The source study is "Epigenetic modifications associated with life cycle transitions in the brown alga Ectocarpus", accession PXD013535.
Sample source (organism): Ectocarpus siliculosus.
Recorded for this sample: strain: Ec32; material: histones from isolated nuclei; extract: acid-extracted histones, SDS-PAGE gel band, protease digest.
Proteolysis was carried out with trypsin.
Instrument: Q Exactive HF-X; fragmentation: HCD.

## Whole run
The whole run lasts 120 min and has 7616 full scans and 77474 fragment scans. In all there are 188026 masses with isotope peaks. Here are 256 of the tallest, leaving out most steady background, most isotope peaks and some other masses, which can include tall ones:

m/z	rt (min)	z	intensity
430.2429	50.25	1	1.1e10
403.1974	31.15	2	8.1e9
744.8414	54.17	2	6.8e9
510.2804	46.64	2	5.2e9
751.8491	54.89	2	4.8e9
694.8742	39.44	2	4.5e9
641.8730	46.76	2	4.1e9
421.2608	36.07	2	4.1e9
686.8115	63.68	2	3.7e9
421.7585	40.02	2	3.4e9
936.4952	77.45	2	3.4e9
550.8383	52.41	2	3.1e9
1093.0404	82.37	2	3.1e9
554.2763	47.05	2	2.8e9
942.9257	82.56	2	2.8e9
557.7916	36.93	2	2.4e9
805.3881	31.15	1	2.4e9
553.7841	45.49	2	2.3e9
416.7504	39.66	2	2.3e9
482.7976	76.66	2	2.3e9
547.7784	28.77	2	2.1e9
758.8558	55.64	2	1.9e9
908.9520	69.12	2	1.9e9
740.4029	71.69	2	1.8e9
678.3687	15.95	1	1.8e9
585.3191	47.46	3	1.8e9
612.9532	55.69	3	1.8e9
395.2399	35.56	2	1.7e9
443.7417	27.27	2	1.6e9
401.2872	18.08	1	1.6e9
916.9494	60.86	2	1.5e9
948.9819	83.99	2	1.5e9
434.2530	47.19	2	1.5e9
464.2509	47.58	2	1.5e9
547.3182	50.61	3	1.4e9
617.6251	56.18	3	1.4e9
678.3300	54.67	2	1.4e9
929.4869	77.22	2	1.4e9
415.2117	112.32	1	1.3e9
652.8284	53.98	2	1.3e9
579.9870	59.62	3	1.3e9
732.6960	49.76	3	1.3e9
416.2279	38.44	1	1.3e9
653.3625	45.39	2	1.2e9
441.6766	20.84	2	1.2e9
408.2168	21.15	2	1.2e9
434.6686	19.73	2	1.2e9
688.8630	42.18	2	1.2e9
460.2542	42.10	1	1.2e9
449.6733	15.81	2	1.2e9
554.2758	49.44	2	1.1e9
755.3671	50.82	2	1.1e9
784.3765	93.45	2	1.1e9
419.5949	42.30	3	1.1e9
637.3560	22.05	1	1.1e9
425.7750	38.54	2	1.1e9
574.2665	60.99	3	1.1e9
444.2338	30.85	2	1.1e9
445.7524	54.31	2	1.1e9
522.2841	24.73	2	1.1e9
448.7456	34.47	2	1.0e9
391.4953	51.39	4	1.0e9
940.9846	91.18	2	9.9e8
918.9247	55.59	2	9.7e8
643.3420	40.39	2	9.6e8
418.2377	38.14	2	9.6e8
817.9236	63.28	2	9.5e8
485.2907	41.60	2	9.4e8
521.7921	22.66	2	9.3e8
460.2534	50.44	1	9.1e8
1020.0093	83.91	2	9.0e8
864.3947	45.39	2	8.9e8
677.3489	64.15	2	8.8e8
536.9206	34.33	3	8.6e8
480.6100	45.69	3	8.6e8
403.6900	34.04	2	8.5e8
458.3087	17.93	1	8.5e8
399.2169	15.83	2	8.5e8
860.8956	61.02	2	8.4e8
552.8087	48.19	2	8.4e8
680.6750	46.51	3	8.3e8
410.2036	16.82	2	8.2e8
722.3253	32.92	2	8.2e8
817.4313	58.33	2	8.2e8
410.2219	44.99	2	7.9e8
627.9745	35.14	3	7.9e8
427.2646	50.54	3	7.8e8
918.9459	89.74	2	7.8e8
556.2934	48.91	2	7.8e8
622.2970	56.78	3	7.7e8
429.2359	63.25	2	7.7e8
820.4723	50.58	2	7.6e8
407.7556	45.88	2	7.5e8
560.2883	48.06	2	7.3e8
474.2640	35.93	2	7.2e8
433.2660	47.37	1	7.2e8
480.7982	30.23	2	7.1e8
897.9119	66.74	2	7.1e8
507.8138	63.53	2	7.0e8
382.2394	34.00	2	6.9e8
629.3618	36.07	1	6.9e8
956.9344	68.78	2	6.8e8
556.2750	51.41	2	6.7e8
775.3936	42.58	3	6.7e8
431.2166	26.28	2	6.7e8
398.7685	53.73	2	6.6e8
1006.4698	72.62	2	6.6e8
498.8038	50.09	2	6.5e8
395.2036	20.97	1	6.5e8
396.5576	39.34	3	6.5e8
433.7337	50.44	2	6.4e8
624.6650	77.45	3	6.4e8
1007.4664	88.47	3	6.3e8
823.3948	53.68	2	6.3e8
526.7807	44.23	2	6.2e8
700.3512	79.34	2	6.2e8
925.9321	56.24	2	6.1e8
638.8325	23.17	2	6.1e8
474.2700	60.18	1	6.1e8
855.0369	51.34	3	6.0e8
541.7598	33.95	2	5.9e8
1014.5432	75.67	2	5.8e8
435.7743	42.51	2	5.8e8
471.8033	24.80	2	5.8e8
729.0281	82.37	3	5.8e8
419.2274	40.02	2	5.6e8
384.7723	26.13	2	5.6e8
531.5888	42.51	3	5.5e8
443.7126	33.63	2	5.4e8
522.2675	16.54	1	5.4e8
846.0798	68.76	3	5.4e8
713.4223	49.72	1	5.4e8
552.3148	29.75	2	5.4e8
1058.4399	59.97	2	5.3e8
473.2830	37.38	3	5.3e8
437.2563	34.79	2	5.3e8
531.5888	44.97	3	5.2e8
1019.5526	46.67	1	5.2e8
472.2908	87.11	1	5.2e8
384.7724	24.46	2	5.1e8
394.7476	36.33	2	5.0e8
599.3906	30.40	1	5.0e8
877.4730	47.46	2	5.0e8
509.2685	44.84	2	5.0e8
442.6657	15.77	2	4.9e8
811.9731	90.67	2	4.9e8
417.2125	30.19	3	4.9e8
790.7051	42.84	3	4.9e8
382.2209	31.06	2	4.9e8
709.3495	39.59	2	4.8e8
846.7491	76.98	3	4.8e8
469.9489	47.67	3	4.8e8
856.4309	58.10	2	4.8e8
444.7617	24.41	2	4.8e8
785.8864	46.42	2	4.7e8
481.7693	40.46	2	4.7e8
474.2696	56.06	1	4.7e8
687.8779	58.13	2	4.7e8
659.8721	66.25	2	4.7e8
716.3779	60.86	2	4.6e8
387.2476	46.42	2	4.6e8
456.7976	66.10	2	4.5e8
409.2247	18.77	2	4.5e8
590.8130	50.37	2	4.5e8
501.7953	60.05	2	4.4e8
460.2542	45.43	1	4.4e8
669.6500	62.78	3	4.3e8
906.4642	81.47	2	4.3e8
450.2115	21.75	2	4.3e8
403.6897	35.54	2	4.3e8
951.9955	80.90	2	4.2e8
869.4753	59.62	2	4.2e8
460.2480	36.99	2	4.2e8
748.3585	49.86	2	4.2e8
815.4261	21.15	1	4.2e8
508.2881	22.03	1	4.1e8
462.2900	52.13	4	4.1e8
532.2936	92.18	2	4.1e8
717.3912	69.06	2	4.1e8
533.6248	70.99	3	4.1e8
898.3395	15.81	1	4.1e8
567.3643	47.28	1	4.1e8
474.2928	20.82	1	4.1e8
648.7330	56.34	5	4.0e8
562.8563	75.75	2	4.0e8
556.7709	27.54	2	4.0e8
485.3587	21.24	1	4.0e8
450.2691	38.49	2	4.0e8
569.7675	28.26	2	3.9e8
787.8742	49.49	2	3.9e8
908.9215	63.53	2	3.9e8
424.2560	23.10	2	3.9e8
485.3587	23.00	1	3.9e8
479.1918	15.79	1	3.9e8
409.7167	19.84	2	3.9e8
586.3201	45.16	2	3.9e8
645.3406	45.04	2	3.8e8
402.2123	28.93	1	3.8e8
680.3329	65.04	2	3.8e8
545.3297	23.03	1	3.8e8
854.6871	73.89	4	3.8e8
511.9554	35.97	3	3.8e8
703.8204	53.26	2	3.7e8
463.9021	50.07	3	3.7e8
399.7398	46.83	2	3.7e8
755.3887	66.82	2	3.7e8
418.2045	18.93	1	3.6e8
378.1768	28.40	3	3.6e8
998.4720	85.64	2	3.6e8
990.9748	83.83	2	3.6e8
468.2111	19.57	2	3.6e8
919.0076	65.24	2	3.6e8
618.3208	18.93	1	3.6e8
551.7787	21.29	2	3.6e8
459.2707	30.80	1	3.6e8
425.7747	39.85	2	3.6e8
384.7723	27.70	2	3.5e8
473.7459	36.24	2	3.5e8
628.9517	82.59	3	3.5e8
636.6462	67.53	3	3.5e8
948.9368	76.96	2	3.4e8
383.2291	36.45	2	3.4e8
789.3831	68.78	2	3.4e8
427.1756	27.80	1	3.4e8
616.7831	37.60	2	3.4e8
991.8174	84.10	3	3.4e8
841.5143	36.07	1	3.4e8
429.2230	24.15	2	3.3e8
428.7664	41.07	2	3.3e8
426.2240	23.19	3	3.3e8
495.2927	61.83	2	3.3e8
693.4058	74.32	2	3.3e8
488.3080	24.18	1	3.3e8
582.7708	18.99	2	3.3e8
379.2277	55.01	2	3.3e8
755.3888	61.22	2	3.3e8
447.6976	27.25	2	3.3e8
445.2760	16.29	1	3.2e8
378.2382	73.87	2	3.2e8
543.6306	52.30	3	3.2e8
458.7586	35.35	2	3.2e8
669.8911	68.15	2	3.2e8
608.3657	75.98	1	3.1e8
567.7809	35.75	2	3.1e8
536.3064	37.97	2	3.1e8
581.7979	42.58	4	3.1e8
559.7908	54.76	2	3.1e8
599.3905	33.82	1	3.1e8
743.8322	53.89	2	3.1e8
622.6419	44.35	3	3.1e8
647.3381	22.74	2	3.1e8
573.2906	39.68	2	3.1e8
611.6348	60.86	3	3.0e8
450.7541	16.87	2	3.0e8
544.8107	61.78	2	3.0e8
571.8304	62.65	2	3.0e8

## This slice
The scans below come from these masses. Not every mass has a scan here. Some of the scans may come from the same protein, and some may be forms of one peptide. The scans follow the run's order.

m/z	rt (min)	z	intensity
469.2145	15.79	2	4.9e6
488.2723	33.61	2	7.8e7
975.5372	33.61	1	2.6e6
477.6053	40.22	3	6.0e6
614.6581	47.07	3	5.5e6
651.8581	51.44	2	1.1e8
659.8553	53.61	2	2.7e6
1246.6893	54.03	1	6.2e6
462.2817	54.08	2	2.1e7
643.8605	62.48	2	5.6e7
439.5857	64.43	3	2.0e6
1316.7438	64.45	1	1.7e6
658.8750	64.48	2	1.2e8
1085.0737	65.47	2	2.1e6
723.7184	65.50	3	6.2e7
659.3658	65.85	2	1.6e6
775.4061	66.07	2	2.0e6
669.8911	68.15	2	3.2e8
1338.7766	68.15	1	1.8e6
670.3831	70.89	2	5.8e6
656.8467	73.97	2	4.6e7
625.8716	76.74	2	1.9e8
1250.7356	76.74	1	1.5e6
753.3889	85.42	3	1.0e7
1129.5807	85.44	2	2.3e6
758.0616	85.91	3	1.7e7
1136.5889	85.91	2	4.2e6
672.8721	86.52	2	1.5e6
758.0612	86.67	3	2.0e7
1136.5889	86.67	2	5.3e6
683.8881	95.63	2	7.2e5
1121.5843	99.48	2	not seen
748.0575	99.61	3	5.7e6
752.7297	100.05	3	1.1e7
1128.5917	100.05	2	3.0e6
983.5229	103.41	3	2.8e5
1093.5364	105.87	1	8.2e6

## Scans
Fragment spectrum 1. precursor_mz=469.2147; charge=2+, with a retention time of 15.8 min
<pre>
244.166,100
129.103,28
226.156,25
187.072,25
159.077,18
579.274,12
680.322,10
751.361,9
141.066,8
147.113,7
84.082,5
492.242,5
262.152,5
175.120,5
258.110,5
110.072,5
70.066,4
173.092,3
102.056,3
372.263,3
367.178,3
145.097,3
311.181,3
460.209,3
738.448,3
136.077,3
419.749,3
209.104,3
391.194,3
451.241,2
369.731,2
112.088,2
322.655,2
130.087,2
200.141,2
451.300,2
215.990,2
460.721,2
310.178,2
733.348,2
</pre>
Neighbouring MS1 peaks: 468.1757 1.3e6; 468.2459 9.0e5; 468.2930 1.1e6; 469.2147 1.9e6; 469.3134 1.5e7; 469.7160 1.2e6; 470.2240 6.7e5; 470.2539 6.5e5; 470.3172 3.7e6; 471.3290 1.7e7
Rank 1: GEATSTESR [0.99]
Peak identities:
mz,ion
102.056,imm E
112.088,imm R-NH3
159.077,a2
175.120,y1
187.072,b2
258.110,b3
262.152,y2
367.178,y7-H2O++
391.194,y3
460.209,precursor-H2O++
492.242,y4
579.274,y5
680.322,y6
733.348,y7-H2O
751.361,y7

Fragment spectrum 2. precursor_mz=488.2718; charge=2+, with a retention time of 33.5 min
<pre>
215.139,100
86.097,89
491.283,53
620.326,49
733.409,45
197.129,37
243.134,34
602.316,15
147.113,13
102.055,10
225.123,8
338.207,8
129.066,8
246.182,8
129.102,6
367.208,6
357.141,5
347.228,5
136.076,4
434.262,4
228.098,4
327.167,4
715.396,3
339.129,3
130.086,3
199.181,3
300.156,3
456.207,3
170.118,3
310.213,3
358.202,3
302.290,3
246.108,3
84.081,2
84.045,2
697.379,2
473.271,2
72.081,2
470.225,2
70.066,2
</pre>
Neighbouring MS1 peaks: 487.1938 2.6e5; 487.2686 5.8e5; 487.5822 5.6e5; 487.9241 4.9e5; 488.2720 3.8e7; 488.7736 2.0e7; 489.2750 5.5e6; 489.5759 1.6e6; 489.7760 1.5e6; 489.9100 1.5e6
Rank 1: EILEGSTVK [0.99]
Peak identities:
mz,ion
72.081,imm V
84.045,imm E-H2O
84.081,imm K-NH3
86.097,imm L/I
102.055,a1
129.102,y1-H2O
130.086,y1-NH3
147.113,y1
215.139,a2
225.123,b2-H2O
228.098,GST-H2O internal
243.134,b2
246.108,GST internal
246.182,y2
300.156,LEG internal
338.207,b3-H2O
347.228,y3
358.202,y7-H2O++
367.208,y7++
434.262,y4
473.271,y5-H2O
491.283,y5
602.316,y6-H2O
620.326,y6
715.396,y7-H2O
733.409,y7

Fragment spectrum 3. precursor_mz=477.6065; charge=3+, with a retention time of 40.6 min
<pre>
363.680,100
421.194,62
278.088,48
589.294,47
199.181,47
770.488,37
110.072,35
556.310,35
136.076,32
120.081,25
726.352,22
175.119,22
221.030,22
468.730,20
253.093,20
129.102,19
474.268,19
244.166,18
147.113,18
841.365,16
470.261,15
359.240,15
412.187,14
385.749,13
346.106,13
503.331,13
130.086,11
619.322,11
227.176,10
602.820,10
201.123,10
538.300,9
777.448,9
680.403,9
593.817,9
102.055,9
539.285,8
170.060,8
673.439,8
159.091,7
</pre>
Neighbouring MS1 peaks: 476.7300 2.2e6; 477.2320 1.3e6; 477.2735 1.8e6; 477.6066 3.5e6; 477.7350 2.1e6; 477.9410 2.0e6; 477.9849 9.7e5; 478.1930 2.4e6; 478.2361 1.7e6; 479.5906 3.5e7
Rank 1: LIESM(+15.99)APGIISRK [0.99]
Peak identities:
mz,ion
102.055,imm E
129.102,y1-H2O
130.086,y1-NH3
147.113,y1
199.181,a2
227.176,b2
385.749,y7++
503.331,y4
538.300,y10++
593.817,y11-H2O++
602.820,y11++
673.439,y6
770.488,y7

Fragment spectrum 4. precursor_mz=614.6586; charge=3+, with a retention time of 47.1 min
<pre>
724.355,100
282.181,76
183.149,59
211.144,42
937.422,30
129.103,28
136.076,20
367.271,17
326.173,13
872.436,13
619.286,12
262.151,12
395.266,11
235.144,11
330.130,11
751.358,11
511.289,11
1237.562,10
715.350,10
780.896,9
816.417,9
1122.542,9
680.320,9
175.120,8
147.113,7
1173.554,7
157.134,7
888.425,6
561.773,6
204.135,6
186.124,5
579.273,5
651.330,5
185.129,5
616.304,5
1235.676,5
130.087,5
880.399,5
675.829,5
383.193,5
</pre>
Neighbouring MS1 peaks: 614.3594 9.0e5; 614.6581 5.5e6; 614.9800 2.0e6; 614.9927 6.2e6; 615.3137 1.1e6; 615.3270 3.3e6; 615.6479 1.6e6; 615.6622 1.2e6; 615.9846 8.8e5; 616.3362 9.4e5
Relative to scan 1, the neutral mass is about 904.54 Da heavier. Shared peaks include scan 1's y1, y2, y5, y6 and y7.
Rank 1: PLAIPIDGKGEATSTESR [0.99]
Peak identities:
mz,ion
157.134,LA-CO internal
175.120,y1
183.149,a2
185.129,LA internal
186.124,GK internal
211.144,b2
262.151,y2
282.181,b3
326.173,PID internal
367.271,a4
383.193,PIDG internal
395.266,b4
511.289,PIDGK internal
561.773,y11++
579.273,y5
619.286,y12++
675.829,y13++
680.320,y6
715.350,y14-H2O++
724.355,y14++
751.358,y7
780.896,y15++
816.417,y16++
880.399,y8
937.422,y9
1122.542,y11
1237.562,y12

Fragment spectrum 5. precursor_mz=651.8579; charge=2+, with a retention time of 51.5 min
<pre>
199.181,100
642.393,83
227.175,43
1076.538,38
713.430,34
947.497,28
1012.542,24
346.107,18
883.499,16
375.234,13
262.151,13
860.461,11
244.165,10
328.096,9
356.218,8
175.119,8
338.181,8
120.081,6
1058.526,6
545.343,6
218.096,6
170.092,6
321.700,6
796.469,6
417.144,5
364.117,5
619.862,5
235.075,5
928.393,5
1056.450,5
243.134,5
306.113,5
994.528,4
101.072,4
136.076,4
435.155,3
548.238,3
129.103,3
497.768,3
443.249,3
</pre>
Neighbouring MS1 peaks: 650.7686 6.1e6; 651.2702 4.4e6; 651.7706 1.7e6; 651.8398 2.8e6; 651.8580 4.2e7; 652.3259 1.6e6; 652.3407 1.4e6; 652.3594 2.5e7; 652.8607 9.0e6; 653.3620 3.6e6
Compared with scan 3, the neutral mass is about 128.10 Da lighter. Recurring here: that scan's b2. Moved by the same mass, divided by the ion's charge: that scan's y4 to 375.234 (y3 here), y6 to 545.343 (y5 here), y7 to 642.393 (y6 here), y7++ to 321.700 (y6++ here).
Rank 1: LIESM(+15.99)APGIISR [0.99]
Peak identities:
mz,ion
175.119,y1
199.181,a2
227.175,b2
235.075,SM(+15.99) internal
243.134,IE internal
262.151,y2
306.113,SM(+15.99)A internal
321.700,y6++
346.107,ESM(+15.99)-H2O internal
356.218,b3
364.117,ESM(+15.99) internal
375.234,y3
435.155,ESM(+15.99)A internal
443.249,b4
545.343,y5
619.862,precursor-CH4SO++
642.393,y6
713.430,y7
796.469,y8-CH4SO
860.461,y8
883.499,y9-CH4SO
947.497,y9
1012.542,y10-CH4SO
1058.526,y10-H2O
1076.538,y10

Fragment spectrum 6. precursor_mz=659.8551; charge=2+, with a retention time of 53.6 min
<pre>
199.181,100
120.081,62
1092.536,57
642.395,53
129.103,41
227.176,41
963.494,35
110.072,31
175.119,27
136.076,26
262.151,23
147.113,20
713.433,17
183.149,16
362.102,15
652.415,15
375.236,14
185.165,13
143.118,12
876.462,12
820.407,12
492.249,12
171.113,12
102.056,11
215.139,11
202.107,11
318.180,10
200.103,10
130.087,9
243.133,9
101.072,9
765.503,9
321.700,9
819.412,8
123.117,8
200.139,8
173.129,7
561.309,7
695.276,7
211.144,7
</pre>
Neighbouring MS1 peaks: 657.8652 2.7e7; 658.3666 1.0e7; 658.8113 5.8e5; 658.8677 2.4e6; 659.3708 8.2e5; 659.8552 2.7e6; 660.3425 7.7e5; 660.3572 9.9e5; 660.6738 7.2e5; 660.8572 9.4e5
Against scan 5, the neutral mass is about 15.99 Da heavier. The peaks in common include that scan's b2, y1, y2, y3, y6, y6++ and y7. Moved by the same mass: that scan's y8 to 876.462, y9 to 963.494, y10 to 1092.536.
Rank 1: LIESM(+31.99)APGIISR [0.90]
Peak identities:
mz,ion
102.056,imm E
143.118,GI-CO internal
171.113,GI internal
175.119,y1
199.181,a2
215.139,IE-CO internal
227.176,b2
243.133,IE internal
262.151,y2
321.700,y6++
375.236,y3
642.395,y6
713.433,y7
876.462,y8
963.494,y9
1092.536,y10

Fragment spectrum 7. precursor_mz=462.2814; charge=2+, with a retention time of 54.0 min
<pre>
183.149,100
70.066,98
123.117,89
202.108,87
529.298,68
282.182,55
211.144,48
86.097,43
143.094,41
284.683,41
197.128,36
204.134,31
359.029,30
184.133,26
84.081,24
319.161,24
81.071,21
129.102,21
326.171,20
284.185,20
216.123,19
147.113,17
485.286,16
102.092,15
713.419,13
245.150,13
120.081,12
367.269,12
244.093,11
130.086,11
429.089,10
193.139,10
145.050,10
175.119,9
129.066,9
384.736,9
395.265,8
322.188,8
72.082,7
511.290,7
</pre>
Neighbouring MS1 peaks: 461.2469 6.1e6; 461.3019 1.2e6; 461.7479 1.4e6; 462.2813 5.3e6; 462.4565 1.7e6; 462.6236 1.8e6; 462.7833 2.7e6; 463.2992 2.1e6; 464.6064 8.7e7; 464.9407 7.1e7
Compared with scan 4, the neutral mass is about 918.41 Da lighter. Recurring here: scan 4's b2, b3 and b4. Moved by the same mass: that scan's y11 to 204.134 (y2 here), y12 to 319.161 (y3 here).
Rank 1: PLAIPIDGK [0.99]
Peak identities:
mz,ion
70.066,imm P
84.081,imm K-NH3
86.097,imm L/I
129.102,y1-H2O
130.086,y1-NH3
147.113,y1
183.149,a2
204.134,y2
211.144,b2
282.182,b3
319.161,y3
326.171,PID internal
367.269,a4
395.265,b4
511.290,y5-H2O
529.298,y5
713.419,y7

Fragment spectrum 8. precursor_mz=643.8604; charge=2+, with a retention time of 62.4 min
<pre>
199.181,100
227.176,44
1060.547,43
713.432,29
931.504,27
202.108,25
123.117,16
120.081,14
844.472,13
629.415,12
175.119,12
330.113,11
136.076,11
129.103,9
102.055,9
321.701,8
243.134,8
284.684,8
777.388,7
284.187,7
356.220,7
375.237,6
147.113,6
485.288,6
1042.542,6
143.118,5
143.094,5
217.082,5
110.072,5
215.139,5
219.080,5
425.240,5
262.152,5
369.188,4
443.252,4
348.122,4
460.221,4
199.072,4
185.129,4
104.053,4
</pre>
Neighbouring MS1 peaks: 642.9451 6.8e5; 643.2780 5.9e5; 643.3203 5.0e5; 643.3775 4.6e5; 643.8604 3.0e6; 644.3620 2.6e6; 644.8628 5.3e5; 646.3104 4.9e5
Against scan 5, the neutral mass is about 15.99 Da lighter. Recurring here: that scan's b2, b3, b4, y1, y2, y3, y6++ and y7. Shifted by that mass: scan 5's y8 to 844.472, y9 to 931.504, y10 to 1060.547.
Rank 1: LIESMAPGIISR [0.99]
Peak identities:
mz,ion
102.055,imm E
104.053,imm M
175.119,y1
199.072,ES-H2O internal
199.181,a2
215.139,IE-CO internal
217.082,ES internal
219.080,SM internal
227.176,b2
243.134,IE internal
262.152,y2
321.701,y6++
330.113,ESM-H2O internal
348.122,ESM internal
356.220,b3
375.237,y3
425.240,b4-H2O
443.252,b4
713.432,y7
844.472,y8
931.504,y9
1042.542,y10-H2O
1060.547,y10

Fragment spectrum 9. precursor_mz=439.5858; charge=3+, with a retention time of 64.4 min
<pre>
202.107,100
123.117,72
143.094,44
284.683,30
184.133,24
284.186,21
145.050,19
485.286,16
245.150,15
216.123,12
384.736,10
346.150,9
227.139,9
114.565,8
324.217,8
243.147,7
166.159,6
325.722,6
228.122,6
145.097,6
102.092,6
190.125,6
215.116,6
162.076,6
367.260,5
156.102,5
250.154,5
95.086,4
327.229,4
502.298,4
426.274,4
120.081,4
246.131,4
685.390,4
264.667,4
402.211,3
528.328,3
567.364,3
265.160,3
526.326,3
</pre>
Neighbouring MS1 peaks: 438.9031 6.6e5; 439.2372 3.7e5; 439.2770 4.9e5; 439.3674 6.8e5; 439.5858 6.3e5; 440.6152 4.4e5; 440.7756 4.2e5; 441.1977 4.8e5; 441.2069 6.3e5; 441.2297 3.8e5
Rank 1: TSIALDTIINQK [0.60]
Peak identities:
mz,ion
502.298,y4

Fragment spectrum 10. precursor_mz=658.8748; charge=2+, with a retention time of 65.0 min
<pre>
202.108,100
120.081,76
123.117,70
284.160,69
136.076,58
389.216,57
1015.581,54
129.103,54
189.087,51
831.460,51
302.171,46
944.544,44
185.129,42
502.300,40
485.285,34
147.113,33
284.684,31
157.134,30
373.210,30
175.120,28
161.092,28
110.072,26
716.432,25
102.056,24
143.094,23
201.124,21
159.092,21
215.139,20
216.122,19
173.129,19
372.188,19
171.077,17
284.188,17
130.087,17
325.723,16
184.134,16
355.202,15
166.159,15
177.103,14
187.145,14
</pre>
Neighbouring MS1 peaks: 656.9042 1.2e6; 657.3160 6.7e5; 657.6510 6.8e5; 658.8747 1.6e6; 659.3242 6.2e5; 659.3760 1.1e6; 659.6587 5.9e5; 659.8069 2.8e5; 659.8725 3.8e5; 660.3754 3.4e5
Rank 1: TSIALDTIINQK [0.99]
Peak identities:
mz,ion
129.103,y1-H2O
130.087,y1-NH3
147.113,y1
157.134,IA-CO internal
161.092,a2
171.077,b2-H2O
173.129,SI-CO internal
185.129,IA internal
187.145,TI-CO internal
189.087,b2
201.124,SI internal
215.139,TI internal
284.160,b3-H2O
302.171,b3
355.202,b4-H2O
372.188,y3-NH3
373.210,b4
389.216,y3
502.300,y4
716.432,y6
831.460,y7
944.544,y8
1015.581,y9

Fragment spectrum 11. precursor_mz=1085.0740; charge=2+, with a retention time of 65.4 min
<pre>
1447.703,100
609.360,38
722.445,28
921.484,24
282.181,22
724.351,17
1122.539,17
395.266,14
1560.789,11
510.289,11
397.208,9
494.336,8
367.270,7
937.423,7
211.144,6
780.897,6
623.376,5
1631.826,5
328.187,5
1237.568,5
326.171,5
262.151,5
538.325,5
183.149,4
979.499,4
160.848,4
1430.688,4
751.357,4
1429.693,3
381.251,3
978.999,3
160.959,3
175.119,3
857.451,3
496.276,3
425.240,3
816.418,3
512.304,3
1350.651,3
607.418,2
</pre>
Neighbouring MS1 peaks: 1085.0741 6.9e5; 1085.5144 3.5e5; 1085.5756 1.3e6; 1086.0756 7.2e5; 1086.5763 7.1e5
Compared with scan 4, the neutral mass is about 327.18 Da heavier. Shared peaks include that scan's y2, y7, y9, y11, y12, y14++, y15++ and y16++. Moved by the same mass: that scan's b2 to 538.325 (b5 here), b3 to 609.360 (b6 here), b4 to 722.445 (b7 here).
Rank 1: VLDPLAIPIDGKGEATSTESR [0.99]
Peak identities:
mz,ion
175.119,y1
183.149,PL-CO internal
211.144,PL internal
262.151,y2
282.181,PLA internal
326.171,LDP internal
328.187,b3
395.266,PLAI internal
397.208,DPLA internal
425.240,b4
538.325,b5
609.360,b6
722.445,b7
724.351,y14++
751.357,y7
780.897,y15++
816.418,y16++
921.484,y18++
937.423,y9
978.999,y19++
979.499,y19++ iso1
1122.539,y11
1237.568,y12
1350.651,y13
1429.693,y14-H2O
1430.688,y14-NH3
1447.703,y14
1560.789,y15
1631.826,y16

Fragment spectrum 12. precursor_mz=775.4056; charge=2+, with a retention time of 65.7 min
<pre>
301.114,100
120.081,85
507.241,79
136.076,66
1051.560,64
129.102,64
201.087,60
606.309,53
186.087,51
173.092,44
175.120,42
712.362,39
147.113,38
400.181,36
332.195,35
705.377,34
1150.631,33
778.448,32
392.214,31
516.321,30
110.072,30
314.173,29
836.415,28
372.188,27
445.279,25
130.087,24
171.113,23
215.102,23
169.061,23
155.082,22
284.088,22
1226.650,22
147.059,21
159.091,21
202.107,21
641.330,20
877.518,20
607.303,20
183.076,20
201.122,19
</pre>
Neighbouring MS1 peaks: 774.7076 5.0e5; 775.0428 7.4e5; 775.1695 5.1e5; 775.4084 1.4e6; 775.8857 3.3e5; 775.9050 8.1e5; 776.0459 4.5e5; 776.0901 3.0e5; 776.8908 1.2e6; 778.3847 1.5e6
Rank 1: GQDVVC(+71.04)VYVAIGQK [0.90]
Peak identities:
mz,ion
129.102,y1-H2O
130.087,y1-NH3
136.076,imm Y
147.113,y1
169.061,b2-NH3
171.113,VA internal
186.087,b2
215.102,DV internal
284.088,b3-NH3
301.114,b3
314.173,DVV internal
332.195,y3
372.188,a4
400.181,b4
445.279,y4
516.321,y5
778.448,y7
877.518,y8
1051.560,y9
1150.631,y10

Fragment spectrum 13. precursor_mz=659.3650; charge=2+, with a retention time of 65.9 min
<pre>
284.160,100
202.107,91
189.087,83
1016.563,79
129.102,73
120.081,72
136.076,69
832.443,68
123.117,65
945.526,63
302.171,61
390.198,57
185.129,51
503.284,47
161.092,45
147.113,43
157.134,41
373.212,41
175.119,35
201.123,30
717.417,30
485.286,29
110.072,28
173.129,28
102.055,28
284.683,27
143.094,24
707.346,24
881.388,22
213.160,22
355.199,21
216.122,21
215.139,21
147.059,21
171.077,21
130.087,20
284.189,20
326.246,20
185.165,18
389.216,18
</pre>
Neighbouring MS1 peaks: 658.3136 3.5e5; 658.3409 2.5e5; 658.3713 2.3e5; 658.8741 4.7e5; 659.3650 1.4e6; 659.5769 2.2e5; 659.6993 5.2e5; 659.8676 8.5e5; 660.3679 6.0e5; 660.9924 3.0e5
Compared with scan 10, this peptide measures about 0.98 Da heavier. Shared peaks include scan 10's b2, b3, b4 and y1. Moved by the same mass: scan 10's y3 to 390.198, y4 to 503.284, y6 to 717.417, y7 to 832.443, y8 to 945.526.
Rank 1: TSIALDTIINQ(+0.98)K [0.80]; TSIALDTIIN(+0.98)QK [0.15]
The peaks do not settle the modification site.
Peak identities (best match):
mz,ion
129.102,y1-H2O
130.087,y1-NH3
147.113,y1
157.134,IA-CO internal
161.092,a2
171.077,b2-H2O
173.129,SI-CO internal
185.129,IA internal
189.087,b2
201.123,SI internal
215.139,TI internal
284.160,b3-H2O
302.171,b3
355.199,b4-H2O
373.212,b4
390.198,y3
503.284,y4
717.417,y6
832.443,y7
945.526,y8
1016.563,y9

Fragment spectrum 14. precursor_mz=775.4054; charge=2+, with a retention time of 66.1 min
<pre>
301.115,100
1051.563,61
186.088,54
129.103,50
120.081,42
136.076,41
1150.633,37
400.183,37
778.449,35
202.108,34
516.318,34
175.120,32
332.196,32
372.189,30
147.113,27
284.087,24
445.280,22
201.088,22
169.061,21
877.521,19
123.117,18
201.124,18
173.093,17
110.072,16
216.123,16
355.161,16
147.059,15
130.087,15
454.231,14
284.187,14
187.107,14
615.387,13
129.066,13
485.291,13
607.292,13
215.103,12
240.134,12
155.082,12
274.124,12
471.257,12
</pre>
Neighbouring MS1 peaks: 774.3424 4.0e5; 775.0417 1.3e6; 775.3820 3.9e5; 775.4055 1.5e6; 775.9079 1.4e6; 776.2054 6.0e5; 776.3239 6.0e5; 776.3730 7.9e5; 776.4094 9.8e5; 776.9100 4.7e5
The same precursor as scan 12 and at about the same time. Shared peaks include that scan's y1, y3, y4, y5, y7, y8, y9 and y10.
Rank 1: GQDVVC(+71.04)VYVAIGQK [0.90]
Peak identities:
mz,ion
129.103,y1-H2O
130.087,y1-NH3
136.076,imm Y
147.113,y1
169.061,b2-NH3
186.088,b2
187.107,DV-CO internal
215.103,DV internal
274.124,VC(+71.04) internal
284.087,b3-NH3
301.115,b3
332.196,y3
372.189,a4
400.183,b4
445.280,y4
516.318,y5
615.387,y6
778.449,y7
877.521,y8
1051.563,y9
1150.633,y10

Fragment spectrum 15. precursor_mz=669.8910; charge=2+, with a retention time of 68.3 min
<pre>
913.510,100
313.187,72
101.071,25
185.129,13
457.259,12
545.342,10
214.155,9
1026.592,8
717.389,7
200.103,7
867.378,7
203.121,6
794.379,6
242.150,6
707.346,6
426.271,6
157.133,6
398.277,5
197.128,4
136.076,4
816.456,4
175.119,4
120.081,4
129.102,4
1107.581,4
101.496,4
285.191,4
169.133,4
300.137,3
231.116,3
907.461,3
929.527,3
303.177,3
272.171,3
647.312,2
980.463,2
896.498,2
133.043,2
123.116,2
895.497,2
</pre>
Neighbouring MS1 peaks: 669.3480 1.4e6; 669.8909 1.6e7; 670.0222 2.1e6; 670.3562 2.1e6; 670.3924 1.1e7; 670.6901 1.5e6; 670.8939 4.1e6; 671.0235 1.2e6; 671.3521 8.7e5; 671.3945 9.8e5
Rank 1: IAQIPVGDSLLGR [0.99]
Peak identities:
mz,ion
101.071,imm Q
157.133,a2
169.133,PV-CO internal
175.119,y1
185.129,b2
197.128,PV internal
200.103,AQ internal
285.191,a3
313.187,b3
398.277,a4
426.271,b4
457.259,y9++
545.342,y5
717.389,y7
816.456,y8
895.497,y9-H2O
913.510,y9
1026.592,y10
Likely also present: LAGLFKPAMVIC(+57.02)GGSAYPR/3 at m/z 670.02, with b3 242.150, y2 272.171, y7 707.346, y8 867.378, b9 929.527, y9 980.463

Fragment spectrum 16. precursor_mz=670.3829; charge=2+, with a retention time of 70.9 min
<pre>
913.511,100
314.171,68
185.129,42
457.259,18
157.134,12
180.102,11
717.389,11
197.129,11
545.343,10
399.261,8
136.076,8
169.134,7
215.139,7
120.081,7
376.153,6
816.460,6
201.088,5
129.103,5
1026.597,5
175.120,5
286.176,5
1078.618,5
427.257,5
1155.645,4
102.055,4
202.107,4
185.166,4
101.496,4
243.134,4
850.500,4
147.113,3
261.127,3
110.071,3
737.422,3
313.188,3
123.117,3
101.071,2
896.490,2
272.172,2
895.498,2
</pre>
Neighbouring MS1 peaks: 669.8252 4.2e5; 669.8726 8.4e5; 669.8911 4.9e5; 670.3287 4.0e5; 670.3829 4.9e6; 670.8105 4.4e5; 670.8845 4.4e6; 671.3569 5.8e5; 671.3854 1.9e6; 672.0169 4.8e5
Compared with scan 15, the neutral mass is about 0.98 Da heavier. Recurring here: that scan's b2, y1, y5, y7, y8, y9, y9++ and y10. Moved by the same mass: scan 15's b3 to 314.171, b4 to 427.257.
Rank 1: IAQ(+0.98)IPVGDSLLGR [0.99]
Peak identities:
mz,ion
157.134,a2
169.134,PV-CO internal
175.120,y1
185.129,b2
197.129,PV internal
201.088,AQ(+0.98) internal
215.139,Q(+0.98)I-CO internal
243.134,Q(+0.98)I internal
286.176,a3
314.171,b3
399.261,a4
427.257,b4
457.259,y9++
545.343,y5
717.389,y7
816.460,y8
895.498,y9-H2O
896.490,y9-NH3
913.511,y9
1026.597,y10
1155.645,y11

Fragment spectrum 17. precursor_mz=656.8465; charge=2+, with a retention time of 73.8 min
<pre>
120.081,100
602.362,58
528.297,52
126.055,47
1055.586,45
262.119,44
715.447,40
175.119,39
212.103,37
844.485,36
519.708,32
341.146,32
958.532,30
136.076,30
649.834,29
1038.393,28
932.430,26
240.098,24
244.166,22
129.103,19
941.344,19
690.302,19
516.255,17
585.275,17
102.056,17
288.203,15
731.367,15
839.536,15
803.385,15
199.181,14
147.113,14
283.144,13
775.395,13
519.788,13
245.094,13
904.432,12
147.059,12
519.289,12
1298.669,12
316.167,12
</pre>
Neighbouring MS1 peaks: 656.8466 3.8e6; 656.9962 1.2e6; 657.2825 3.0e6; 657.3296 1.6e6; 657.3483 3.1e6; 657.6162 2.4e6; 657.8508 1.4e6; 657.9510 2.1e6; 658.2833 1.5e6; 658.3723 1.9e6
Rank 1: (+42.01)-TNPNEISNIIR [0.99]
Peak identities:
mz,ion
102.056,imm E
175.119,y1
240.098,b2-H2O
288.203,y2
341.146,PNE internal
519.289,y9-H2O++
519.788,y9-NH3++
528.297,y9++
602.362,y5
715.447,y6
844.485,y7
958.532,y8
1055.586,y9

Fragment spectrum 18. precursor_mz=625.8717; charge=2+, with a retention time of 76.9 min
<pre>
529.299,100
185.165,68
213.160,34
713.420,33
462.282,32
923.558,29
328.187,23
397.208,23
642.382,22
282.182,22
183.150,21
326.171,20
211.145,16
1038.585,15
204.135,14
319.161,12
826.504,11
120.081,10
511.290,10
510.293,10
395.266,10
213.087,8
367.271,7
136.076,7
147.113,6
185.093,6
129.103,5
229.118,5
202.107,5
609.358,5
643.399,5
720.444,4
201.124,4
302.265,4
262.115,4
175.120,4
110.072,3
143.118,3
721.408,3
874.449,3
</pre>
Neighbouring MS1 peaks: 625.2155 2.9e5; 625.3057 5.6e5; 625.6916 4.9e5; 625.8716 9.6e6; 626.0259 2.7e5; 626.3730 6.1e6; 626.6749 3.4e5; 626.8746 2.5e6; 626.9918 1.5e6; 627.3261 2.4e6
Compared with scan 7, the neutral mass is about 327.18 Da heavier. Recurring here: scan 7's y1, y2, y3, y5 and y7. Moved by the same mass: scan 7's b3 to 609.358 (b6 here).
Rank 1: VLDPLAIPIDGK [0.99]
Peak identities:
mz,ion
129.103,y1-H2O
147.113,y1
183.150,PL-CO internal
185.093,DP-CO internal
185.165,a2
201.124,LD-CO internal
204.135,y2
211.145,PL internal
213.087,DP internal
213.160,b2
229.118,LD internal
282.182,PLA internal
319.161,y3
326.171,LDP internal
328.187,b3
395.266,PLAI internal
397.208,DPLA internal
462.282,y9++
511.290,y5-H2O
529.299,y5
609.358,b6
642.382,y6
713.420,y7
826.504,y8
923.558,y9
1038.585,y10

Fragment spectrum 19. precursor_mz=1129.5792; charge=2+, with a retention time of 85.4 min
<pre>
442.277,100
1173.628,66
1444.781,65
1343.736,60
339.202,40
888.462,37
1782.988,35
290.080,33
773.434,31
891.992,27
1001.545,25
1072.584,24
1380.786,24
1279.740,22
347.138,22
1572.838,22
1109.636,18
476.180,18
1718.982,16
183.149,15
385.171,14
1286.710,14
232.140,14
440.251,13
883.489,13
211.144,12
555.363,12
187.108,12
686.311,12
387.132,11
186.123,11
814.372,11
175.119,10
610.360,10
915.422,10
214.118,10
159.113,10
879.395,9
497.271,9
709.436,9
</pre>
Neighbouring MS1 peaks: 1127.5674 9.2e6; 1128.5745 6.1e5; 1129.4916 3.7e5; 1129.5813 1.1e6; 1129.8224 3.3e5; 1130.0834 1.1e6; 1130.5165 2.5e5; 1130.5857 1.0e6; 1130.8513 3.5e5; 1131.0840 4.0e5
Rank 1: SVC(+57.02)EPLQTGITAIDAM(+15.99)IPIGR [0.99]
Peak identities:
mz,ion
159.113,a2
175.119,y1
183.149,PL-CO internal
187.108,b2
211.144,PL internal
232.140,y2
290.080,C(+57.02)E internal
339.202,PLQ internal
347.138,b3
387.132,C(+57.02)EP internal
440.251,PLQT internal
442.277,y4
476.180,b4
497.271,PLQTG internal
555.363,y5
610.360,PLQTGI internal
686.311,b6
709.436,y7-CH4SO
773.434,y7
814.372,b7
888.462,y8
891.992,y17++
915.422,b8
1001.545,y9
1072.584,y10
1109.636,y11-CH4SO
1173.628,y11
1279.740,y13-CH4SO
1286.710,y12
1343.736,y13
1380.786,y14-CH4SO
1444.781,y14
1572.838,y15
1718.982,y17-CH4SO
1782.988,y17

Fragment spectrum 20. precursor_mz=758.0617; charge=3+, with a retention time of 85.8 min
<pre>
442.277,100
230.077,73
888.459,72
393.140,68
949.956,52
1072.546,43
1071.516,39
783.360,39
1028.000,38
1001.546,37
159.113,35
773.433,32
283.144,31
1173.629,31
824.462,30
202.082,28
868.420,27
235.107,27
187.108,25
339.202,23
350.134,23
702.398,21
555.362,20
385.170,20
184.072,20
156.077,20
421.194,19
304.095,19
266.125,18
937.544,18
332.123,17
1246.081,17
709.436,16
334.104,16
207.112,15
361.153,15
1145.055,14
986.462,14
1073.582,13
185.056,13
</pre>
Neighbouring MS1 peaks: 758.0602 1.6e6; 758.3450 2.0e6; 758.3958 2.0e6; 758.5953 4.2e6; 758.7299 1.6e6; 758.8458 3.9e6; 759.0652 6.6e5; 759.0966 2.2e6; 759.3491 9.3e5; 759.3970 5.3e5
Relative to scan 19, the neutral mass is about 14.02 Da heavier. The peaks in common include that scan's b2, y4, y5, y7, y8, y9 and y11. Moved by the same mass: that scan's b3 to 361.153.
Rank 1: SVC(+71.04)EPLQTGITAIDAM(+15.99)IPIGR [0.90]
Peak identities:
mz,ion
159.113,a2
187.108,b2
334.104,DAM(+15.99) internal
339.202,PLQ internal
361.153,b3
442.277,y4
555.362,y5
702.398,y6
709.436,y7-CH4SO
773.433,y7
824.462,y8-CH4SO
888.459,y8
937.544,y9-CH4SO
986.462,b9
1001.546,y9
1173.629,y11

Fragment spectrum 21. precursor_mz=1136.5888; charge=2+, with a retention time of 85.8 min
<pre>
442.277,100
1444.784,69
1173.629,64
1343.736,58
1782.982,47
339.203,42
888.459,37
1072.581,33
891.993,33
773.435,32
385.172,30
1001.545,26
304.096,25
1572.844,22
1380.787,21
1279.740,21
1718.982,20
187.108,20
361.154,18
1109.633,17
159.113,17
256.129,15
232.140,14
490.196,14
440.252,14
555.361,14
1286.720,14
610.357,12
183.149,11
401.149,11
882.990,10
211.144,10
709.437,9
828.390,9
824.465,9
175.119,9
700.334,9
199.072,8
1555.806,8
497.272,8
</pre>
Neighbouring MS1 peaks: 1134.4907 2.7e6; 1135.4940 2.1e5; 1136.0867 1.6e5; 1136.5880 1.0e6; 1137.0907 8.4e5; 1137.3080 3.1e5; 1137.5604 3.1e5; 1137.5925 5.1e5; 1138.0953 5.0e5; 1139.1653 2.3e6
Same neutral mass as scan 20, at another charge and at about the same time. Shared peaks include scan 20's b2, b3, y4, y5, y7, y8, y9 and y11.
Rank 1: SVC(+71.04)EPLQTGITAIDAM(+15.99)IPIGR [0.90]
Peak identities:
mz,ion
159.113,a2
175.119,y1
183.149,PL-CO internal
187.108,b2
211.144,PL internal
232.140,y2
304.096,C(+71.04)E internal
339.203,PLQ internal
361.154,b3
401.149,C(+71.04)EP internal
440.252,PLQT internal
442.277,y4
490.196,b4
497.272,PLQTG internal
555.361,y5
610.357,PLQTGI internal
700.334,b6
709.437,y7-CH4SO
773.435,y7
824.465,y8-CH4SO
828.390,b7
882.990,y17-H2O++
888.459,y8
891.993,y17++
1001.545,y9
1072.581,y10
1109.633,y11-CH4SO
1173.629,y11
1279.740,y13-CH4SO
1286.720,y12
1343.736,y13
1380.787,y14-CH4SO
1444.784,y14
1555.806,y15-NH3
1572.844,y15
1718.982,y17-CH4SO
1782.982,y17

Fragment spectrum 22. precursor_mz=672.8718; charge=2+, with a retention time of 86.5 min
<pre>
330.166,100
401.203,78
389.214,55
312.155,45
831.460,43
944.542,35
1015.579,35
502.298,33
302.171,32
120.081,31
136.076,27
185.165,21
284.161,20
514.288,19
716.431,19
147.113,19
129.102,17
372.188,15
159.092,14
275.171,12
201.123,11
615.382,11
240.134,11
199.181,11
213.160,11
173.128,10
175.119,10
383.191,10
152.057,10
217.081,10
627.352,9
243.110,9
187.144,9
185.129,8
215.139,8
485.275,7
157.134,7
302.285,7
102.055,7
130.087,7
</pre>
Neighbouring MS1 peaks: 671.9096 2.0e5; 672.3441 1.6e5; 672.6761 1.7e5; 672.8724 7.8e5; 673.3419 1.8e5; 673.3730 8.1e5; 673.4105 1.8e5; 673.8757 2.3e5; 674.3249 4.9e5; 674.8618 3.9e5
Relative to scan 10, this peptide measures about 27.99 Da heavier. Recurring here: that scan's y1, y3, y4, y6, y7, y8 and y9. Shifted by that mass: that scan's b2 to 217.081, b3 to 330.166, b4 to 401.203.
Rank 1: (+27.99)-TSIALDTIINQK [0.85]
Peak identities:
mz,ion
102.055,a1
129.102,y1-H2O
130.087,y1-NH3
147.113,y1
157.134,IA-CO internal
173.128,SI-CO internal
185.129,IA internal
187.144,TI-CO internal
201.123,SI internal
215.139,TI internal
217.081,b2
243.110,NQ internal
275.171,y2
302.171,a3
312.155,b3-H2O
330.166,b3
372.188,y3-NH3
383.191,b4-H2O
389.214,y3
401.203,b4
485.275,y4-NH3
502.298,y4
514.288,b5
615.382,y5
716.431,y6
831.460,y7
944.542,y8
1015.579,y9

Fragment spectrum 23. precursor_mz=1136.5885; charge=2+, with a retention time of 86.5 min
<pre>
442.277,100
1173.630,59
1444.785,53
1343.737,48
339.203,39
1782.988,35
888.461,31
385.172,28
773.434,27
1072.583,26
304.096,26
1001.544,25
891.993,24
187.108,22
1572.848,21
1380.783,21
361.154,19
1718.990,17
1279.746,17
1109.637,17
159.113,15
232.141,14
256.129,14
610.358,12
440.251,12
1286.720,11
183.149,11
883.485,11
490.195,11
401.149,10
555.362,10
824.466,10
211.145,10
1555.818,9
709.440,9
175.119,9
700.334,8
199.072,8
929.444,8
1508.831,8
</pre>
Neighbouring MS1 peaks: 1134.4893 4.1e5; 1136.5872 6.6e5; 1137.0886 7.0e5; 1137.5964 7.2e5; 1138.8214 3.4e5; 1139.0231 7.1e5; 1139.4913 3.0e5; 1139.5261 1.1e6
The same precursor as scan 21. Shared peaks include that scan's y10, y11, y12, y13, y14, y15, y17 and y17++.
Rank 1: SVC(+71.04)EPLQTGITAIDAM(+15.99)IPIGR [0.90]
Peak identities:
mz,ion
159.113,a2
175.119,y1
183.149,PL-CO internal
187.108,b2
211.145,PL internal
232.141,y2
304.096,C(+71.04)E internal
339.203,PLQ internal
361.154,b3
401.149,C(+71.04)EP internal
440.251,PLQT internal
442.277,y4
490.195,b4
555.362,y5
610.358,PLQTGI internal
700.334,b6
709.440,y7-CH4SO
773.434,y7
824.466,y8-CH4SO
883.485,y17-NH3++
888.461,y8
891.993,y17++
929.444,b8
1001.544,y9
1072.583,y10
1109.637,y11-CH4SO
1173.630,y11
1279.746,y13-CH4SO
1286.720,y12
1343.737,y13
1380.783,y14-CH4SO
1444.785,y14
1555.818,y15-NH3
1572.848,y15
1718.990,y17-CH4SO
1782.988,y17

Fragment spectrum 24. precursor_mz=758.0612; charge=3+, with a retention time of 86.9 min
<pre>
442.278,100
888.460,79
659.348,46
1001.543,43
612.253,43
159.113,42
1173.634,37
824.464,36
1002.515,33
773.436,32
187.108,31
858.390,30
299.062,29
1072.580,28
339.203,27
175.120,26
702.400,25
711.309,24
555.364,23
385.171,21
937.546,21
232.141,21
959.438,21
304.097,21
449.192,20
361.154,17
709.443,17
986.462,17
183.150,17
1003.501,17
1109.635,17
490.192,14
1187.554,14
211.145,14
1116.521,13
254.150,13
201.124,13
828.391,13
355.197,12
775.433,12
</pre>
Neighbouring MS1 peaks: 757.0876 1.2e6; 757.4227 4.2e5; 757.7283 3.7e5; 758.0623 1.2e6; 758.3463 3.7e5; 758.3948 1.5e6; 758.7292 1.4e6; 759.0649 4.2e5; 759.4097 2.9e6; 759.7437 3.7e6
Same neutral mass as scan 23, in a different charge state and at about the same time. The peaks in common include that scan's y2, y4, y5, y7, y8, y9, y10 and y11.
Rank 1: SVC(+71.04)EPLQTGITAIDAM(+15.99)IPIGR [0.90]
Peak identities:
mz,ion
159.113,a2
175.120,y1
183.150,PL-CO internal
187.108,b2
211.145,PL internal
232.141,y2
304.097,C(+71.04)E internal
339.203,PLQ internal
361.154,b3
442.278,y4
490.192,b4
555.364,y5
702.400,y6
773.436,y7
824.464,y8-CH4SO
828.391,b7
888.460,y8
937.546,y9-CH4SO
986.462,b9
1001.543,y9
1072.580,y10
1109.635,y11-CH4SO
1173.634,y11

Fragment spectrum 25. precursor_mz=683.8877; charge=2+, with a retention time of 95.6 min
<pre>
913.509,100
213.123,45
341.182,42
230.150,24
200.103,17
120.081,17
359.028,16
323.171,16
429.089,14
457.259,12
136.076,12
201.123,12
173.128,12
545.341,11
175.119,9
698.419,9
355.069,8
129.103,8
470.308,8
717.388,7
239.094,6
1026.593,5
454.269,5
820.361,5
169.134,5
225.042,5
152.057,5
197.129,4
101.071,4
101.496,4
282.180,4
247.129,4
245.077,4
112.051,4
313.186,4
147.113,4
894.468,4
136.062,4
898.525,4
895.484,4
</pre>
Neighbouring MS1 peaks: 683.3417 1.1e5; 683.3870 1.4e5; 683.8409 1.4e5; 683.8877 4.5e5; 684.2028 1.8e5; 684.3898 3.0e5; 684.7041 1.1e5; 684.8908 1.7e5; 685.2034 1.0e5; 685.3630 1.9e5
Compared with scan 15, the neutral mass is about 27.99 Da heavier. Recurring here: scan 15's y1, y5, y7, y9, y9++ and y10. Shifted by that mass: that scan's b2 to 213.123, b3 to 341.182, b4 to 454.269.
Rank 1: (+27.99)-IAQIPVGDSLLGR [0.85]
Peak identities:
mz,ion
101.071,imm Q
169.134,PV-CO internal
173.128,SL-CO internal
175.119,y1
197.129,PV internal
200.103,AQ internal
201.123,SL internal
213.123,b2
313.186,a3
323.171,b3-H2O
341.182,b3
454.269,b4
457.259,y9++
545.341,y5
717.388,y7
913.509,y9
1026.593,y10

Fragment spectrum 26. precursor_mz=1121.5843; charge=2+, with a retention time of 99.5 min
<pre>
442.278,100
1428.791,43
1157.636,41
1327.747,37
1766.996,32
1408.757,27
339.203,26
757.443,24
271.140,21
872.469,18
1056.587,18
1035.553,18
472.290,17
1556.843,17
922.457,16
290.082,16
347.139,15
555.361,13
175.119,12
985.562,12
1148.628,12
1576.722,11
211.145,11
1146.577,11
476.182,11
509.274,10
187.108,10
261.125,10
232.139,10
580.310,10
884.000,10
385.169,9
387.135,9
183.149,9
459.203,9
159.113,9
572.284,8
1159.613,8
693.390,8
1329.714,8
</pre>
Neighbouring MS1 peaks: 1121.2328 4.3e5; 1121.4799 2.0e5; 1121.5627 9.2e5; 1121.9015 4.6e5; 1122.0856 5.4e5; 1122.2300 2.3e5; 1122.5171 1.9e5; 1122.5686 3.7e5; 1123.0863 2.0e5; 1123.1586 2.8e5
Against scan 19, the neutral mass is about 15.99 Da lighter. Shared peaks include that scan's b2, b3, b4, y1, y2, y4 and y5. Moved by the same mass: scan 19's y7 to 757.443, y8 to 872.469, y9 to 985.562, y10 to 1056.587, y11 to 1157.636.
Rank 1: SVC(+57.02)EPLQTGITAIDAMIPIGR [0.99]
Peak identities:
mz,ion
159.113,a2
175.119,y1
183.149,PL-CO internal
187.108,b2
211.145,PL internal
232.139,y2
290.082,C(+57.02)E internal
339.203,PLQ internal
347.139,b3
387.135,C(+57.02)EP internal
442.278,y4
476.182,b4
555.361,y5
757.443,y7
872.469,y8
884.000,y17++
985.562,y9
1056.587,y10
1157.636,y11
1327.747,y13
1428.791,y14
1556.843,y15
1766.996,y17
Likely also present: AAQMGILAMMVHEQLSNQPYIINDLAGAAYK/3 at m/z 1121.23, with b3 271.140, b5 459.203, y5 509.274, b6 572.284, y6 580.310, y7 693.390, y10 1035.553, y11 1148.628, y13 1408.757

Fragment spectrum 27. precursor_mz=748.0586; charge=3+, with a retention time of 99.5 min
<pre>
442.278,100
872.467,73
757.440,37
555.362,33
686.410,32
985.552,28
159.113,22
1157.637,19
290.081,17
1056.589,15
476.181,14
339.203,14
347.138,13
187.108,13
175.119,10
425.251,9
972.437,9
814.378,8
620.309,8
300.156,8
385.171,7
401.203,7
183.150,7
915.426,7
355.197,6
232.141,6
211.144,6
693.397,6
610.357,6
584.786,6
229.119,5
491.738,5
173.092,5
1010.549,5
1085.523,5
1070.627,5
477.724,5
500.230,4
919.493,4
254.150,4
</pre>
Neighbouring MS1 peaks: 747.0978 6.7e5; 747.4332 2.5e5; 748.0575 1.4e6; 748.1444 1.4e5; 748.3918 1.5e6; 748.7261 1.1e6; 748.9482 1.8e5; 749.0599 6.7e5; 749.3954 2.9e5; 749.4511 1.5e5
The same neutral mass as scan 26, at another charge and at about the same time. Shared peaks include scan 26's y2, y4, y5, y7, y8, y9, y10 and y11.
Rank 1: SVC(+57.02)EPLQTGITAIDAMIPIGR [0.99]
Peak identities:
mz,ion
159.113,a2
173.092,TA internal
175.119,y1
183.150,PL-CO internal
187.108,b2
211.144,PL internal
229.119,ID internal
232.141,y2
290.081,C(+57.02)E internal
300.156,AID internal
339.203,PLQ internal
347.138,b3
401.203,TAID internal
425.251,y4-NH3
442.278,y4
476.181,b4
555.362,y5
610.357,PLQTGI internal
686.410,y6
757.440,y7
814.378,b7
872.467,y8
915.426,b8
985.552,y9
1056.589,y10
1085.523,b10
1157.637,y11

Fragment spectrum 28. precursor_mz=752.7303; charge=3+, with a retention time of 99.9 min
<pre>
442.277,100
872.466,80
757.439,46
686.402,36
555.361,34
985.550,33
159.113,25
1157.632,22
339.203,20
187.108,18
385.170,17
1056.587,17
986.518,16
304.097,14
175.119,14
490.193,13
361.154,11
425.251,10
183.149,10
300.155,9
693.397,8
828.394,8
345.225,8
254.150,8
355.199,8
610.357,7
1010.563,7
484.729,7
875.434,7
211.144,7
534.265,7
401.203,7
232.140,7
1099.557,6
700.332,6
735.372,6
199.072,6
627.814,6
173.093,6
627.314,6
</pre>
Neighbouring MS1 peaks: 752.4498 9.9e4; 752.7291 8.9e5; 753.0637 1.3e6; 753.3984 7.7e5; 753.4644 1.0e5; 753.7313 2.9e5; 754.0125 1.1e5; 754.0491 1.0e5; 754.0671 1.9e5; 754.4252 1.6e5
Compared with scan 26, this peptide measures about 14.02 Da heavier. Shared peaks include scan 26's y2, y4, y5, y7, y8, y9, y10 and y11. Shifted by that mass: that scan's b3 to 361.154, b4 to 490.193.
Rank 1: SVC(+71.04)EPLQTGITAIDAMIPIGR [0.90]
Peak identities:
mz,ion
159.113,a2
173.093,TA internal
175.119,y1
183.149,PL-CO internal
187.108,b2
211.144,PL internal
232.140,y2
300.155,AID internal
304.097,C(+71.04)E internal
339.203,PLQ internal
345.225,y3
361.154,b3
401.203,TAID internal
425.251,y4-NH3
442.277,y4
490.193,b4
555.361,y5
610.357,PLQTGI internal
686.402,y6
700.332,b6
757.439,y7
828.394,b7
872.466,y8
985.550,y9
1056.587,y10
1157.632,y11

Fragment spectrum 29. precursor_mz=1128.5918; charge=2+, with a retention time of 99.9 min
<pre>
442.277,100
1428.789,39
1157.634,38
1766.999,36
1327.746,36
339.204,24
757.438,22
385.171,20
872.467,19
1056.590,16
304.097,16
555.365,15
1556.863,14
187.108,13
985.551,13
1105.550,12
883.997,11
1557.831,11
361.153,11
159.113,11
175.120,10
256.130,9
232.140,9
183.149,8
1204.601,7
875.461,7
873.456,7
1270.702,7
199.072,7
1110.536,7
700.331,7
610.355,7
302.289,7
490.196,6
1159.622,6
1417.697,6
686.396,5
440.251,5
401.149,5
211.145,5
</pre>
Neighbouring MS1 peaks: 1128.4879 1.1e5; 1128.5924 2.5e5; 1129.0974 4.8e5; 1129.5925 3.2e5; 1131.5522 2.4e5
Same neutral mass as scan 28, in a different charge state and at about the same time. The peaks in common include that scan's y4, y5, y6, y7, y8, y9, y10 and y11.
Rank 1: SVC(+71.04)EPLQTGITAIDAMIPIGR [0.90]
Peak identities:
mz,ion
159.113,a2
175.120,y1
183.149,PL-CO internal
187.108,b2
211.145,PL internal
232.140,y2
304.097,C(+71.04)E internal
339.204,PLQ internal
361.153,b3
401.149,C(+71.04)EP internal
440.251,PLQT internal
442.277,y4
490.196,b4
555.365,y5
610.355,PLQTGI internal
686.396,y6
700.331,b6
757.438,y7
872.467,y8
883.997,y17++
985.551,y9
1056.590,y10
1157.634,y11
1327.746,y13
1428.789,y14
1556.863,y15
1766.999,y17

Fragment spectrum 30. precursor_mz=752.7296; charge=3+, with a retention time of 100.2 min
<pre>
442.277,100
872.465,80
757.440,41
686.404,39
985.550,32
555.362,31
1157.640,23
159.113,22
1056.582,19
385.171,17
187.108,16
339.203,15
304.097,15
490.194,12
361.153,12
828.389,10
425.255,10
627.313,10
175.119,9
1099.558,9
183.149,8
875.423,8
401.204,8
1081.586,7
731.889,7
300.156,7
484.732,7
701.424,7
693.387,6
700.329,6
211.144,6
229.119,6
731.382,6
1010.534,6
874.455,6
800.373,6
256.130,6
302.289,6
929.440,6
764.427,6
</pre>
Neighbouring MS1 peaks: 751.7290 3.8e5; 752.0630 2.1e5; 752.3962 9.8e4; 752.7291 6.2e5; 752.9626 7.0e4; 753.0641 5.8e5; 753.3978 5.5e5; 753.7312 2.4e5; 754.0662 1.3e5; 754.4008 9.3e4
The same neutral mass as scan 29, at another charge and at about the same time. Shared peaks include that scan's y4, y5, y6, y7, y8, y9, y10 and y11.
Rank 1: SVC(+71.04)EPLQTGITAIDAMIPIGR [0.90]
Peak identities:
mz,ion
159.113,a2
175.119,y1
183.149,PL-CO internal
187.108,b2
211.144,PL internal
229.119,ID internal
300.156,AID internal
304.097,C(+71.04)E internal
339.203,PLQ internal
361.153,b3
401.204,TAID internal
425.255,y4-NH3
442.277,y4
490.194,b4
555.362,y5
686.404,y6
700.329,b6
757.440,y7
828.389,b7
872.465,y8
929.440,b8
985.550,y9
1056.582,y10
1099.558,b10
1157.640,y11

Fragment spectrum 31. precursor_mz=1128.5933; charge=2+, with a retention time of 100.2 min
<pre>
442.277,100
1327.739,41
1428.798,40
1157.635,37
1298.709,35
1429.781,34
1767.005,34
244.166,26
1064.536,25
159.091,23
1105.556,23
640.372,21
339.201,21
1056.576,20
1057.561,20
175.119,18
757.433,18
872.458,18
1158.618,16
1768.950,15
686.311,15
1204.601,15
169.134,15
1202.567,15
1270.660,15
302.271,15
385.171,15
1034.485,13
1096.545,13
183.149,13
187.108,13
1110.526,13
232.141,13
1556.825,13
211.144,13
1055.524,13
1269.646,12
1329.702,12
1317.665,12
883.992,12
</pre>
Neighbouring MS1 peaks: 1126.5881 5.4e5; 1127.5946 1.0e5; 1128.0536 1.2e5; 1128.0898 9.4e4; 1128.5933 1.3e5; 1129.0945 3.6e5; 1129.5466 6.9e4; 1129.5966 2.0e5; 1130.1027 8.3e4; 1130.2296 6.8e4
The same neutral mass as scan 28, at another charge and at about the same time. Shared peaks include scan 28's b2, y1, y2, y4, y7, y8, y10 and y11.
Rank 1: SVC(+71.04)EPLQTGITAIDAMIPIGR [0.75]
Peak identities:
mz,ion
175.119,y1
183.149,PL-CO internal
187.108,b2
211.144,PL internal
232.141,y2
339.201,PLQ internal
442.277,y4
757.433,y7
872.458,y8
883.992,y17++
1056.576,y10
1157.635,y11
1327.739,y13
1428.798,y14
1556.825,y15
1767.005,y17

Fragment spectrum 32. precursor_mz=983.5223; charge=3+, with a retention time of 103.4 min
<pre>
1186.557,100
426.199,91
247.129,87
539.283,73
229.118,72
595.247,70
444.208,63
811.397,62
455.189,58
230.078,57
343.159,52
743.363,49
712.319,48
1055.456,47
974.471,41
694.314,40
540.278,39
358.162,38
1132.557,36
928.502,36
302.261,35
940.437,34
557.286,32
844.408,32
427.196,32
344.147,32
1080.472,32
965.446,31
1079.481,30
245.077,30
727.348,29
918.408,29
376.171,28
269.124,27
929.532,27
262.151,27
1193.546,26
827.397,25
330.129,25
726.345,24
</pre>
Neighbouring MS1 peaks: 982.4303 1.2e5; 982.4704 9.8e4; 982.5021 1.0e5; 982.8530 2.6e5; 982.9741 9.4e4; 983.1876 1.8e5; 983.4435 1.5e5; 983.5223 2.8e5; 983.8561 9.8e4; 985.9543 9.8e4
Rank 1: unassigned

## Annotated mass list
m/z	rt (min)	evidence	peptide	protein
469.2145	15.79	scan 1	GEATSTESR	atpA
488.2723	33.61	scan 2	EILEGSTVK	atpA
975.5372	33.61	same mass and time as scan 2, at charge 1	EILEGSTVK	atpA
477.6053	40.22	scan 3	LIESM(+15.99)APGIISRK	atpA
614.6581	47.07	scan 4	PLAIPIDGKGEATSTESR	atpA
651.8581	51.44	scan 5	LIESM(+15.99)APGIISR	atpA
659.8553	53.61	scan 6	LIESM(+31.99)APGIISR	atpA
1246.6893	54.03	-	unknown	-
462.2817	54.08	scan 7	PLAIPIDGK	atpA
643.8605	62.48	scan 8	LIESMAPGIISR	atpA
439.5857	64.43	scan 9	TSIALDTIINQK (uncertain)	atpA, if the peptide is right
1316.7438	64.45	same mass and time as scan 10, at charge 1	TSIALDTIINQK	atpA
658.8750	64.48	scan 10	TSIALDTIINQK	atpA
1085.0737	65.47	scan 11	VLDPLAIPIDGKGEATSTESR	atpA
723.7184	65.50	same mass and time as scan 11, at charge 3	VLDPLAIPIDGKGEATSTESR	atpA
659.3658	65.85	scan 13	TSIALDTIINQ(+0.98)K (site uncertain)	atpA
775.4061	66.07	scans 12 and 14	GQDVVC(+71.04)VYVAIGQK	atpA
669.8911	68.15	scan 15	IAQIPVGDSLLGR	atpA
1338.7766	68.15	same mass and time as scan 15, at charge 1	IAQIPVGDSLLGR	atpA
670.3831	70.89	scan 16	IAQ(+0.98)IPVGDSLLGR	atpA
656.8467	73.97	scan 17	(+42.01)-TNPNEISNIIR	atpA
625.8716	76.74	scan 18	VLDPLAIPIDGK	atpA
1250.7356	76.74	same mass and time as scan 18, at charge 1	VLDPLAIPIDGK	atpA
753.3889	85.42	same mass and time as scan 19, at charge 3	SVC(+57.02)EPLQTGITAIDAM(+15.99)IPIGR	atpA
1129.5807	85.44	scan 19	SVC(+57.02)EPLQTGITAIDAM(+15.99)IPIGR	atpA
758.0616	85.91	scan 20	SVC(+71.04)EPLQTGITAIDAM(+15.99)IPIGR	atpA
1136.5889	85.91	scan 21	SVC(+71.04)EPLQTGITAIDAM(+15.99)IPIGR	atpA
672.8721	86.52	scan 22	(+27.99)-TSIALDTIINQK	atpA
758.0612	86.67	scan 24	SVC(+71.04)EPLQTGITAIDAM(+15.99)IPIGR	atpA
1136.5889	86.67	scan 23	SVC(+71.04)EPLQTGITAIDAM(+15.99)IPIGR	atpA
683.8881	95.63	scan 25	(+27.99)-IAQIPVGDSLLGR	atpA
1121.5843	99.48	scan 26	SVC(+57.02)EPLQTGITAIDAMIPIGR	atpA
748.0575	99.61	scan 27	SVC(+57.02)EPLQTGITAIDAMIPIGR	atpA
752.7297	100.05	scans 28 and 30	SVC(+71.04)EPLQTGITAIDAMIPIGR	atpA
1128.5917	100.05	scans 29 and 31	SVC(+71.04)EPLQTGITAIDAMIPIGR	atpA
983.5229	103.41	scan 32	unknown	-
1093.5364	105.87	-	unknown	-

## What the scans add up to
- Scans 1, 2, 3, 4, 5, 6, 7, 8, 10, 11, 12, 13, 14, 15, 16, 17, 18, 19, 20, 21, 22, 23, 24, 25, 26, 27, 28, 29 and 30: 13 peptides of ATP synthase subunit alpha, chloroplastic (atpA, D1J797). These scans cover residues 2-12, 80-88, 93-160 and 175-200 of its 501 residues. Scans 9 and 31 may belong here too.